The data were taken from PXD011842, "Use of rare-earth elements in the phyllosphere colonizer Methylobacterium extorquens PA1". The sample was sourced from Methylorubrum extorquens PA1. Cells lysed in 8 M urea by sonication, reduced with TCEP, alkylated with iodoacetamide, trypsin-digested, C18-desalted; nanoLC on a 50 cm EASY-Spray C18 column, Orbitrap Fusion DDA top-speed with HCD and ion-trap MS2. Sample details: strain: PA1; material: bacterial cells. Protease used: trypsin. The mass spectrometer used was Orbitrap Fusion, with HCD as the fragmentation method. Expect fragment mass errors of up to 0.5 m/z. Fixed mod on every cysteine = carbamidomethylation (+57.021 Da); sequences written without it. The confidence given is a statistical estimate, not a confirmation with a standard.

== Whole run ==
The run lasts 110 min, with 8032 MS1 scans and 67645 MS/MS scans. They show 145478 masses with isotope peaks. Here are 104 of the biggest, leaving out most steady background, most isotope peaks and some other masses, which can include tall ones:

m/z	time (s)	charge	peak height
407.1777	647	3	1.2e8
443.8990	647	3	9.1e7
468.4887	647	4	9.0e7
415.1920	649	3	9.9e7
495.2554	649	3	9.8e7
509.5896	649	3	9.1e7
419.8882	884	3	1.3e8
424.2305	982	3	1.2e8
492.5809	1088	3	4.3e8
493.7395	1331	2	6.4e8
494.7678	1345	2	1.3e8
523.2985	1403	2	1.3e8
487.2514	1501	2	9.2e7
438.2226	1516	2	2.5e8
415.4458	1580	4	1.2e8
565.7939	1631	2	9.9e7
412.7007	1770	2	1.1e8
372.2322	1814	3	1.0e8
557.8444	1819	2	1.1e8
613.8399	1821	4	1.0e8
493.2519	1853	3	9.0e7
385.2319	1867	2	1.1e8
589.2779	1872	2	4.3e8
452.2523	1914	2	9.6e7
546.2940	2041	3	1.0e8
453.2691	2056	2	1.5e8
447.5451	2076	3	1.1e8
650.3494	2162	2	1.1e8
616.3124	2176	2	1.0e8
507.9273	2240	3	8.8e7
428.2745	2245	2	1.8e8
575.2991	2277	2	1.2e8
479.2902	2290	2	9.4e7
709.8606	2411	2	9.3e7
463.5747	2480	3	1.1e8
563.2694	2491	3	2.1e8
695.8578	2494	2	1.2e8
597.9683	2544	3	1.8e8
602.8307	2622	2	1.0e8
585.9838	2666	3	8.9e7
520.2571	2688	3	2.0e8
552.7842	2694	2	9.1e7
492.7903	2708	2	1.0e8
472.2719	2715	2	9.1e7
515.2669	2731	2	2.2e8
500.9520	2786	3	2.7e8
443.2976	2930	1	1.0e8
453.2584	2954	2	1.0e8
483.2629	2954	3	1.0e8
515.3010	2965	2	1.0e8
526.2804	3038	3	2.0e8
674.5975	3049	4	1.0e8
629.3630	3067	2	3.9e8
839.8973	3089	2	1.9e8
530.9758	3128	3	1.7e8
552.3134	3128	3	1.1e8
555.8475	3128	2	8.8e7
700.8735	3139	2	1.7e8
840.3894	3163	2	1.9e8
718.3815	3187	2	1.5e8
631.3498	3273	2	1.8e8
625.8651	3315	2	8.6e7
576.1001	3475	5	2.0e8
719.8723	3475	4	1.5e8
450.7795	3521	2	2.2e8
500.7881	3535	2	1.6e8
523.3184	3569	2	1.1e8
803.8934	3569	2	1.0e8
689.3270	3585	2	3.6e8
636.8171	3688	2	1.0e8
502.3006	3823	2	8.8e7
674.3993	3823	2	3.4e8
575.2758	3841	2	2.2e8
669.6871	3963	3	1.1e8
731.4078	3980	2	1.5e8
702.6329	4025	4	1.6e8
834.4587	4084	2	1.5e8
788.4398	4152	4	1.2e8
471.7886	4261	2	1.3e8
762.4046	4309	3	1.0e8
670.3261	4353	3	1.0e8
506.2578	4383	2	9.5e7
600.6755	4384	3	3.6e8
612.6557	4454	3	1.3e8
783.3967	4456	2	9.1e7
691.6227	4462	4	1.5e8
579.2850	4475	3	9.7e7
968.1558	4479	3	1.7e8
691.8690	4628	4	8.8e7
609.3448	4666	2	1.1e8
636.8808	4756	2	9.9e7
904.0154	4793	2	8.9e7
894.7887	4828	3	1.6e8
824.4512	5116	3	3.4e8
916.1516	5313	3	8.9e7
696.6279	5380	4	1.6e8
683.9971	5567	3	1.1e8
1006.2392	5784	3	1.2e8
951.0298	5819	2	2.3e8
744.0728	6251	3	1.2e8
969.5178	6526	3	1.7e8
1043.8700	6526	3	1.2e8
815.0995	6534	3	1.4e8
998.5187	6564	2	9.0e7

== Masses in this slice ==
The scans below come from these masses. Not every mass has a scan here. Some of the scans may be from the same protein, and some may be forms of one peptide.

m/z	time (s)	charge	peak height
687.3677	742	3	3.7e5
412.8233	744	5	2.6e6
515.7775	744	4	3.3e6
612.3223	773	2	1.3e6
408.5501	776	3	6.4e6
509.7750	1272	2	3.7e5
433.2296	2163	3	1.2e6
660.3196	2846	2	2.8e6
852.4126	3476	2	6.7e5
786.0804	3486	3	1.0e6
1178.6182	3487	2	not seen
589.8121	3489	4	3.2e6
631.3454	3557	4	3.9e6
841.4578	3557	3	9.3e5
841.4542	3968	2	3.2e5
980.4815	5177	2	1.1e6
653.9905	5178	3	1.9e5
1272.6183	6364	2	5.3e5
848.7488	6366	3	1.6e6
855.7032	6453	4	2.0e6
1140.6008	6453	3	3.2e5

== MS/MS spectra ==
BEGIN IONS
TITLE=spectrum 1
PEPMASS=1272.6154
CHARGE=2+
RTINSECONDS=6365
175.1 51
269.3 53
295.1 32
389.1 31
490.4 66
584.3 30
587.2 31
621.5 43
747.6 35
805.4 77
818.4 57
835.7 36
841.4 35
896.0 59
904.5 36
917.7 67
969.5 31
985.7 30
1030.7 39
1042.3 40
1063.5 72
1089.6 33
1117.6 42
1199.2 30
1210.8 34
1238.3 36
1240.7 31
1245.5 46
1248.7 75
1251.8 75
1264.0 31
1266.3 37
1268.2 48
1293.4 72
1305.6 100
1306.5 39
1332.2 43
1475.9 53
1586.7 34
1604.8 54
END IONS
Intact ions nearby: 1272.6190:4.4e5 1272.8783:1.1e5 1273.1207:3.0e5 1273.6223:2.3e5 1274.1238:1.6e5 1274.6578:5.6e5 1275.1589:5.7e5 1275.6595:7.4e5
Fragment assignments: 175.1 (y1 +R) | 490.4 (y4 +TTL) | 747.6 (y6 +QE) | 818.4 (y7 +A) | 917.7 (y8 +V) | 1117.6 (y10 +AE) | 1248.7 (y11 +M) | 1305.6 (y12 +G) | 1475.9 (y14 +GI) | 1604.8 (y15 +E) | 841.4 (b8) | 1264.0 (precursor-H2O^2) | 1306.5 (y12 13C)
Top candidate: DFFGTATTVEGIGMAEVAQETTLR 99%
Source protein: Glutamate synthase [NADPH] large chain (BK022_15095, A0A1S1P404, Methylorubrum extorquens)

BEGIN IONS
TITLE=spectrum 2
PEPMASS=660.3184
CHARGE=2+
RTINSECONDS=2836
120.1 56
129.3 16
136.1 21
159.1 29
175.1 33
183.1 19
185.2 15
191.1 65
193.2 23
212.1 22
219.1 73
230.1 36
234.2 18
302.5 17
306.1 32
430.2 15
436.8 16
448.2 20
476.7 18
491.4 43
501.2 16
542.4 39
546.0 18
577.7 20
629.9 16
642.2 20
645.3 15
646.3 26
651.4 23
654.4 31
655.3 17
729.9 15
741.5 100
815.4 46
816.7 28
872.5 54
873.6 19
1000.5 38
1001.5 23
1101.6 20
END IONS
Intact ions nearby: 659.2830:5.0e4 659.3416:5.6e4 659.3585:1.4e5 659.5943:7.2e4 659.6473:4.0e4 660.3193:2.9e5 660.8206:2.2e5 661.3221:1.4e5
Fragment assignments: 234.2 (y2 +SK) | 491.4 (y5 +GSI) | 654.4 (y6 +Y) | 741.5 (y7 +S) | 872.5 (y8 +M) | 436.8 (y8^2) | 1000.5 (y10 +GA) | 1101.6 (y11 +T) | 219.1 (b2 +FA) | 448.2 (b5 +TGA) | 129.3 (y1-H2O) | 430.2 (b5-H2O) | 191.1 (a2) | 651.4 (precursor-H2O^2) | 136.1 (immonium Y) | 655.3 (y6 13C) | 873.6 (y8 13C) | 1001.5 (y10 13C)
Top candidate: FATGAMSYGSISK 99%
Source protein: Glutamate synthase [NADPH] large chain (BK022_15095, A0A1S1P404, Methylorubrum extorquens)

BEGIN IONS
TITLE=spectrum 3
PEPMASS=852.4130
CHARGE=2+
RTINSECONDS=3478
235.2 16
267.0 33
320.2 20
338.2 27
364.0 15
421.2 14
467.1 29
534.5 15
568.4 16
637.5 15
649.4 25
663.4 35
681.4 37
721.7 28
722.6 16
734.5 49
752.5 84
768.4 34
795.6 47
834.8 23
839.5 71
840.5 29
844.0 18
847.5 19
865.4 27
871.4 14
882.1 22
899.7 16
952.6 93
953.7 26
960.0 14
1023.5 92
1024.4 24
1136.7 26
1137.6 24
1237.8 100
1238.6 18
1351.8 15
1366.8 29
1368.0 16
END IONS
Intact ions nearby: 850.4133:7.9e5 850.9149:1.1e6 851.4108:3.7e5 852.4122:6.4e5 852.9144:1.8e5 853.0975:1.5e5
Fragment assignments: 637.5 (y6) | 768.4 (y7 +M) | 839.5 (y8 +A) | 952.6 (y9 +I) | 1023.5 (y10 +A) | 1136.7 (y11 +L) | 1237.8 (y12 +T) | 1366.8 (y13 +E) | 338.2 (b3 +EAH) | 568.4 (b5 +ET) | 681.4 (b6 +L) | 534.5 (b10^2) | 320.2 (b3-H2O) | 663.4 (b6-H2O) | 734.5 (b7-H2O) | 847.5 (b8-H2O) | 752.5 (b7 or y14^2) | 840.5 (y8 13C) | 953.7 (y9 13C) | 1024.4 (y10 13C) | 1137.6 (y11 13C) | 1238.6 (y12 13C)
Top candidate: EAHETLAIAMNSFGGR 99%
Source protein: Glutamate synthase [NADPH] large chain (BK022_15095, A0A1S1P404, Methylorubrum extorquens)

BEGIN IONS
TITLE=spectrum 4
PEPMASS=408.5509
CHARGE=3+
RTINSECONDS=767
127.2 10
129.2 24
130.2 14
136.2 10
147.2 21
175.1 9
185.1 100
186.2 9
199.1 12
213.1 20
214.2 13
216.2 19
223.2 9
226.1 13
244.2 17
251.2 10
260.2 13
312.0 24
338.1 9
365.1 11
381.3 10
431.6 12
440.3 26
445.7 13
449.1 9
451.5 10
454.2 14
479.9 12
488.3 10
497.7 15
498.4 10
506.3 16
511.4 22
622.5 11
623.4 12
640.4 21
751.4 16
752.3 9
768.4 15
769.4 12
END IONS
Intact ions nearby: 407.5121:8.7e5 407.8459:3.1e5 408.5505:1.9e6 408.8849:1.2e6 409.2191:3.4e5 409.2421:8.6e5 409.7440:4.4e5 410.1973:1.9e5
Fragment assignments: 147.2 (y1 +K) | 260.2 (y2 +L) | 511.4 (y4 +NH) | 640.4 (y5 +E) | 768.4 (y6 +Q) | 506.3 (y8^2 +NE) | 213.1 (b2 +LV) | 751.4 (y6-NH3) | 185.1 (a2) | 752.3 (y6-NH3 13C)
Top candidate: LVNEQENHLK 99%
Source protein: Glutamate synthase [NADPH] large chain (BK022_15095, A0A1S1P404, Methylorubrum extorquens)

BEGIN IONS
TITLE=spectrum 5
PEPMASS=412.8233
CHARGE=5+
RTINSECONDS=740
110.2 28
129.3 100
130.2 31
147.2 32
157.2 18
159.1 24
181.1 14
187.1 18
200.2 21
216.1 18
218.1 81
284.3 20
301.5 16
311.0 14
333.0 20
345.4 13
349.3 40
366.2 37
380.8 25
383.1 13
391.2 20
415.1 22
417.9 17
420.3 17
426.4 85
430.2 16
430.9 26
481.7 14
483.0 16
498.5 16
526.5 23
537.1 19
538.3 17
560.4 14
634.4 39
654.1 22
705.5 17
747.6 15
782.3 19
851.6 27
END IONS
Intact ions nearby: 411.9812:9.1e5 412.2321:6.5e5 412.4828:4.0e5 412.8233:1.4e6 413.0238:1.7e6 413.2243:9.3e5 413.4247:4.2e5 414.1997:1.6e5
Fragment assignments: 147.2 (y1 +K) | 218.1 (y2 +A) | 333.0 (y3 +D) | 560.4 (y5 +KV) | 349.3 (y6^2 +H) | 851.6 (y8 +PG) | 426.4 (y8^2) | 483.0 (y9^2 +L) | 187.1 (b2 +VS) | 654.1 (b14^2) | 129.3 (y1-H2O) | 200.2 (y2-H2O) | 159.1 (a2) | 415.1 (y4-NH3 or a5) | 110.2 (immonium H)
Top candidate: VSQGAKPGEGGQLPGHKVDAK 99%
Source protein: Glutamate synthase [NADPH] large chain (BK022_15095, A0A1S1P404, Methylorubrum extorquens)

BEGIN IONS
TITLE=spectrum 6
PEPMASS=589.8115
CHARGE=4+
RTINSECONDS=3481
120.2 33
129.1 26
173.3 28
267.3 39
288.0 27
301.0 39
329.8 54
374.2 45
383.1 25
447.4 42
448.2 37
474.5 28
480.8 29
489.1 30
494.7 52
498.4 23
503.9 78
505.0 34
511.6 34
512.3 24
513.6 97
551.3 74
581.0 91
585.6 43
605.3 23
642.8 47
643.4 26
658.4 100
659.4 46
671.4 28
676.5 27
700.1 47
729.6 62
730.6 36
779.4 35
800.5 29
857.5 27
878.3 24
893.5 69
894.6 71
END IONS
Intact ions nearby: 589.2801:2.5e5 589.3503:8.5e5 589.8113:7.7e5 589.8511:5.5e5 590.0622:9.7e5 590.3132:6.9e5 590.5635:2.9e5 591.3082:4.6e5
Fragment assignments: 658.4 (y6) | 329.8 (y6^2) | 729.6 (y7 +A) | 800.5 (y8 +A) | 857.5 (y9 +G) | 551.3 (b5) | 383.1 (b7^2 +IT) | 878.3 (b8 +I) | 642.8 (b12^2) | 671.4 (b13^2 +G) | 700.1 (b14^2 +G) | 129.1 (y1-H2O) | 474.5 (b9-H2O^2) | 120.2 (immonium F) | 659.4 (y6 13C) | 730.6 (y7 13C)
Top candidate: ARADHITISGFDGGTGAAPLTSIK 99%
Source protein: Glutamate synthase [NADPH] large chain (BK022_15095, A0A1S1P404, Methylorubrum extorquens)

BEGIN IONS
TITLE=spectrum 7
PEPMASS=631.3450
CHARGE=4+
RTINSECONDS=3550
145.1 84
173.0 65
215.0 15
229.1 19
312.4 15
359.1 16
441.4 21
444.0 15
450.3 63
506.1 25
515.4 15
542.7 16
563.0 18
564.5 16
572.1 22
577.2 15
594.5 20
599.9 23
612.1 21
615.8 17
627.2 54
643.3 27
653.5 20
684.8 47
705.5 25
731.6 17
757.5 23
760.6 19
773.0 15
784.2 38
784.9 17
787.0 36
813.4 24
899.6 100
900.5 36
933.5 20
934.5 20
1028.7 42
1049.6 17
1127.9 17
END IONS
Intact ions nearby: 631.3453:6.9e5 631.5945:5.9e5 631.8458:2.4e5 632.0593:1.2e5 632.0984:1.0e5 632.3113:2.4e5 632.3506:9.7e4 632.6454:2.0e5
Fragment assignments: 515.4 (y4) | 731.6 (y6 +SE) | 899.6 (y8 +PA) | 450.3 (y8^2) | 1028.7 (y9 +E) | 1127.9 (y10 +V) | 564.5 (y10^2) | 599.9 (y11^2 +A) | 643.3 (y12^2 +S) | 757.5 (y14^2 +DI) | 684.8 (y19^3) | 760.6 (y21^3 +DL) | 784.2 (y22^3 +A) | 173.0 (b2 +TA) | 359.1 (b4 +AD) | 813.4 (b8) | 563.0 (b11^2 +PVD) | 145.1 (a2) | 627.2 (precursor-H2O^4) | 900.5 (y8 13C)
Top candidate: TAADLGRQPVDISAVEPASEIVKR 99%
Source protein: Glutamate synthase [NADPH] large chain (BK022_15095, A0A1S1P404, Methylorubrum extorquens)

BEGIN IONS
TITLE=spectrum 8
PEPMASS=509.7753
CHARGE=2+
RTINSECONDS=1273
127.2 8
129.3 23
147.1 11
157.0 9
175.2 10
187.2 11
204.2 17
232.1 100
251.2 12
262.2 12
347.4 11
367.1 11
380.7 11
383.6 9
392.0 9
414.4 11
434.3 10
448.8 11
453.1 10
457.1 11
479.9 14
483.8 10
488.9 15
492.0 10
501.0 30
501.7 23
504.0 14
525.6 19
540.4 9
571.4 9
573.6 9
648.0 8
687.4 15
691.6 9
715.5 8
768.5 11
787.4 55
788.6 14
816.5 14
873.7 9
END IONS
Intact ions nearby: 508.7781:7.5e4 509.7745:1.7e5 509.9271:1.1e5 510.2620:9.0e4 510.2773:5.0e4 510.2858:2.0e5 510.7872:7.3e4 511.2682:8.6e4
Fragment assignments: 175.2 (y1 +R) | 232.1 (y2 +G) | 715.5 (y7) | 787.4 (b7) | 157.0 (y1-H2O) | 129.3 (a1) | 788.6 (b7 13C)
Top candidate: RFITGPDGR 98%
Source protein: Glutamate synthase [NADPH] large chain (BK022_15095, A0A1S1P404, Methylorubrum extorquens)

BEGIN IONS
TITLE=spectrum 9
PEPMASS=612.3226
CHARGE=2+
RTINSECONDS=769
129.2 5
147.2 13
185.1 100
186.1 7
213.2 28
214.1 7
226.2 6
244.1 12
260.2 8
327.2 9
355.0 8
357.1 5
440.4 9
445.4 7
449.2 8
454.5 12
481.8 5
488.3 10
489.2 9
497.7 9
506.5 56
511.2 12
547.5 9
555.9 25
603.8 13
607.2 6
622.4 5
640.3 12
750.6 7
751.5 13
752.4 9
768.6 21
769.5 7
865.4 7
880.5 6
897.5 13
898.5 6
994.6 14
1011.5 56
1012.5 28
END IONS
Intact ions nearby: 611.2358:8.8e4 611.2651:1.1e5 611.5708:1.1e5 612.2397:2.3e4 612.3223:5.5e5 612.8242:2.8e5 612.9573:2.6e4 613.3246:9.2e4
Same neutral mass as scan 4, at another charge and at about the same time. The peaks in common include scan 4's b2, y1, y2, y4, y5, y6 and y8^2.
Fragment assignments: 147.2 (y1 +K) | 260.2 (y2 +L) | 511.2 (y4 +NH) | 640.3 (y5 +E) | 768.6 (y6 +Q) | 897.5 (y7 +E) | 449.2 (y7^2) | 1011.5 (y8 +N) | 506.5 (y8^2) | 555.9 (y9^2 +V) | 213.2 (b2 +LV) | 327.2 (b3 +N) | 129.2 (y1-H2O) | 622.4 (y5-H2O) | 880.5 (y7-NH3) | 440.4 (y7-H2O^2) | 185.1 (a2) | 769.5 (y6 13C) | 898.5 (y7 13C) | 1012.5 (y8 13C)
Top candidate: LVNEQENHLK 99%
Source protein: Glutamate synthase [NADPH] large chain (BK022_15095, A0A1S1P404, Methylorubrum extorquens)

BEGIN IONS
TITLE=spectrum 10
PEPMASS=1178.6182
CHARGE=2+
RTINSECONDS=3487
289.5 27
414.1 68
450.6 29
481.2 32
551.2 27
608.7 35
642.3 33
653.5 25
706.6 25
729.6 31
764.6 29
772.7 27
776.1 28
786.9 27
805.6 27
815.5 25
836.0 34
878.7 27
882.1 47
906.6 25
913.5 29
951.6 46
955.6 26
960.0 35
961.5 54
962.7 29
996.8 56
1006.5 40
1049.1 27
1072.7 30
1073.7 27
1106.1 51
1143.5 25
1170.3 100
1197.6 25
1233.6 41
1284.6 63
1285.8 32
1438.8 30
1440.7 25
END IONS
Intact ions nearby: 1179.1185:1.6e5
The same neutral mass as scan 6, at another charge and at about the same time. The peaks in common include scan 6's b5, b8 and y7.
Fragment assignments: 729.6 (y7) | 1072.7 (y12) | 1143.5 (y23^2) | 414.1 (b4) | 551.2 (b5 +H) | 878.7 (b8 +ITI) | 1284.6 (b12) | 1049.1 (b22^2) | 1285.8 (b12 13C)
Top candidate: ARADHITISGFDGGTGAAPLTSIK 90%
Source protein: Glutamate synthase [NADPH] large chain (BK022_15095, A0A1S1P404, Methylorubrum extorquens)

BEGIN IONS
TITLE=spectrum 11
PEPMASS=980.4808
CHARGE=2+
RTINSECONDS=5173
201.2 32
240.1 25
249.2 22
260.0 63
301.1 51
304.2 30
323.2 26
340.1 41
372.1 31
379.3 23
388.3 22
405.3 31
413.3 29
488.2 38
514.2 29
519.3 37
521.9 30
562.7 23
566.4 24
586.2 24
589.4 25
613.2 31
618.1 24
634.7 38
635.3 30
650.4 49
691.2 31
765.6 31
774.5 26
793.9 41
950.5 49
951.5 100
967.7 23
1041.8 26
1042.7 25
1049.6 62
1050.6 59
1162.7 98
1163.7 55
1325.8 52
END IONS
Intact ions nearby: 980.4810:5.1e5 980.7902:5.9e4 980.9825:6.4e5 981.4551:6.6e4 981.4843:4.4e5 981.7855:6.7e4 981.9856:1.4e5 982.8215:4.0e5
Fragment assignments: 260.0 (y2 +IK) | 388.3 (y3 +Q) | 519.3 (y4 +M) | 650.4 (y5 +M) | 950.5 (y8 +NAD) | 1049.6 (y9 +V) | 1162.7 (y10 +L) | 1325.8 (y11 +Y) | 304.2 (b3 +FGV) | 405.3 (b4 +T) | 635.3 (b6 +TE) | 488.2 (b5-H2O) | 1163.7 (y10 13C)
Top candidate: FGVTTEYLVNADMMQIK 99%
Source protein: Glutamate synthase [NADPH] large chain (BK022_15095, A0A1S1P404, Methylorubrum extorquens)

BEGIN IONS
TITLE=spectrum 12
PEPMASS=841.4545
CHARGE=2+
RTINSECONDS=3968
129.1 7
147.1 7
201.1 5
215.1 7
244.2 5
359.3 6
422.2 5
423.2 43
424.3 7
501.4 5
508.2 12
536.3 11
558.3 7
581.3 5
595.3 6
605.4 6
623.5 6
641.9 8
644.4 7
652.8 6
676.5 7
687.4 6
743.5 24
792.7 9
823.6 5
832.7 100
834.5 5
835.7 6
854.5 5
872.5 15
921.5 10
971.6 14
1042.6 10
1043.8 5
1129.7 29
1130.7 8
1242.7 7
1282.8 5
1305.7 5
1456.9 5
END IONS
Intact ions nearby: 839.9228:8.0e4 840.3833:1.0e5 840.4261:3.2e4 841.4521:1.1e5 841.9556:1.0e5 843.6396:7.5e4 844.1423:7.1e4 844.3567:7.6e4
Fragment assignments: 147.1 (y1 +K) | 359.3 (y3 +IV) | 743.5 (y7) | 872.5 (y8 +E) | 971.6 (y9 +V) | 1042.6 (y10 +A) | 1129.7 (y11 +S) | 1242.7 (y12 +I) | 1456.9 (y14 +VD) | 129.1 (y1-H2O) | 558.3 (y5-NH3) | 854.5 (y8-H2O) | 422.2 (b4-H2O) | 423.2 (b4-NH3) | 536.3 (b5-NH3) | 623.5 (b6-NH3) | 921.5 (b9-H2O) | 1305.7 (b13-H2O) | 832.7 (precursor-H2O^2) | 424.3 (b4-NH3 13C) | 1130.7 (y11 13C)
Top candidate: QPVDISAVEPASEIVK 99%
Source protein: Glutamate synthase [NADPH] large chain (BK022_15095, A0A1S1P404, Methylorubrum extorquens)

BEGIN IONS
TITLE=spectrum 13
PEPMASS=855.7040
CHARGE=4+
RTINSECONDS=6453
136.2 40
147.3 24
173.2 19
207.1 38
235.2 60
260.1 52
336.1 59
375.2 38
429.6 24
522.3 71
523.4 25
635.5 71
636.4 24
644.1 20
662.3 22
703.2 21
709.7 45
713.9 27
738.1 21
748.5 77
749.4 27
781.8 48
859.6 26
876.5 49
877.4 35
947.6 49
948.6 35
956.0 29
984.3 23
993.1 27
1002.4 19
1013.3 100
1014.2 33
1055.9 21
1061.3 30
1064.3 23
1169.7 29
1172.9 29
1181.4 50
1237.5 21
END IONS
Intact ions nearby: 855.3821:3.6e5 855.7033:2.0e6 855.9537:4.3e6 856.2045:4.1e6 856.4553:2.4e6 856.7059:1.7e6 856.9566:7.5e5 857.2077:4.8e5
Fragment assignments: 147.3 (y1 +K) | 260.1 (y2 +L) | 375.2 (y3 +D) | 522.3 (y4 +F) | 635.5 (y5 +I) | 748.5 (y6 +L) | 876.5 (y7 +Q) | 947.6 (y8 +A) | 709.7 (y12^2) | 235.2 (b2 +YA) | 336.1 (b3 +T) | 1002.4 (b19^2) | 1237.5 (b23^2) | 859.6 (y7-NH3) | 993.1 (b19-H2O^2) | 207.1 (a2) | 136.2 (immonium Y) | 523.4 (y4 13C) | 636.4 (y5 13C) | 749.4 (y6 13C) | 877.4 (y7 13C)
Top candidate: YATPGVGLISPPPHHDIYSIEDLAQLIFDLK 90%
Source protein: Glutamate synthase [NADPH] large chain (BK022_15095, A0A1S1P404, Methylorubrum extorquens)

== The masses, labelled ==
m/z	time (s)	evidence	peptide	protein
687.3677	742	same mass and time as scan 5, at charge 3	VSQGAKPGEGGQLPGHKVDAK	Glutamate synthase [NADPH] large chain (A0A1S1P404)
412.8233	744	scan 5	VSQGAKPGEGGQLPGHKVDAK	Glutamate synthase [NADPH] large chain (A0A1S1P404)
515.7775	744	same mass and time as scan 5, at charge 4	VSQGAKPGEGGQLPGHKVDAK	Glutamate synthase [NADPH] large chain (A0A1S1P404)
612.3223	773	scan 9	LVNEQENHLK	Glutamate synthase [NADPH] large chain (A0A1S1P404)
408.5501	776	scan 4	LVNEQENHLK	Glutamate synthase [NADPH] large chain (A0A1S1P404)
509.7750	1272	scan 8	RFITGPDGR	Glutamate synthase [NADPH] large chain (A0A1S1P404)
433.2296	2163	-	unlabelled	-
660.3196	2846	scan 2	FATGAMSYGSISK	Glutamate synthase [NADPH] large chain (A0A1S1P404)
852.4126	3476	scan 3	EAHETLAIAMNSFGGR	Glutamate synthase [NADPH] large chain (A0A1S1P404)
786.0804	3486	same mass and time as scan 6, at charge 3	ARADHITISGFDGGTGAAPLTSIK	Glutamate synthase [NADPH] large chain (A0A1S1P404)
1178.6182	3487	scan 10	ARADHITISGFDGGTGAAPLTSIK	Glutamate synthase [NADPH] large chain (A0A1S1P404)
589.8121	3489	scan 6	ARADHITISGFDGGTGAAPLTSIK	Glutamate synthase [NADPH] large chain (A0A1S1P404)
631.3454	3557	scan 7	TAADLGRQPVDISAVEPASEIVKR	Glutamate synthase [NADPH] large chain (A0A1S1P404)
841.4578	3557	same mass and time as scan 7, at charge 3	TAADLGRQPVDISAVEPASEIVKR	Glutamate synthase [NADPH] large chain (A0A1S1P404)
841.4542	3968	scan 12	QPVDISAVEPASEIVK	Glutamate synthase [NADPH] large chain (A0A1S1P404)
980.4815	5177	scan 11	FGVTTEYLVNADMMQIK	Glutamate synthase [NADPH] large chain (A0A1S1P404)
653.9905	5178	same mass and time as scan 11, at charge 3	FGVTTEYLVNADMMQIK	Glutamate synthase [NADPH] large chain (A0A1S1P404)
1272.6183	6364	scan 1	DFFGTATTVEGIGMAEVAQETTLR	Glutamate synthase [NADPH] large chain (A0A1S1P404)
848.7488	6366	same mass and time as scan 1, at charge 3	DFFGTATTVEGIGMAEVAQETTLR	Glutamate synthase [NADPH] large chain (A0A1S1P404)
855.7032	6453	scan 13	YATPGVGLISPPPHHDIYSIEDLAQLIFDLK	Glutamate synthase [NADPH] large chain (A0A1S1P404)
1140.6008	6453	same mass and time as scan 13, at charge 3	YATPGVGLISPPPHHDIYSIEDLAQLIFDLK	Glutamate synthase [NADPH] large chain (A0A1S1P404)

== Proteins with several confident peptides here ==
- Scans 1, 2, 3, 4, 5, 6, 7, 8, 9, 10, 11, 12 and 13: 11 peptides of Glutamate synthase [NADPH] large chain (BK022_15095, A0A1S1P404, Methylorubrum extorquens). These scans cover residues 793-816, 874-883, 893-945, 957-965, 979-1016, 1022-1052 and 1080-1103 of its 1572 residues.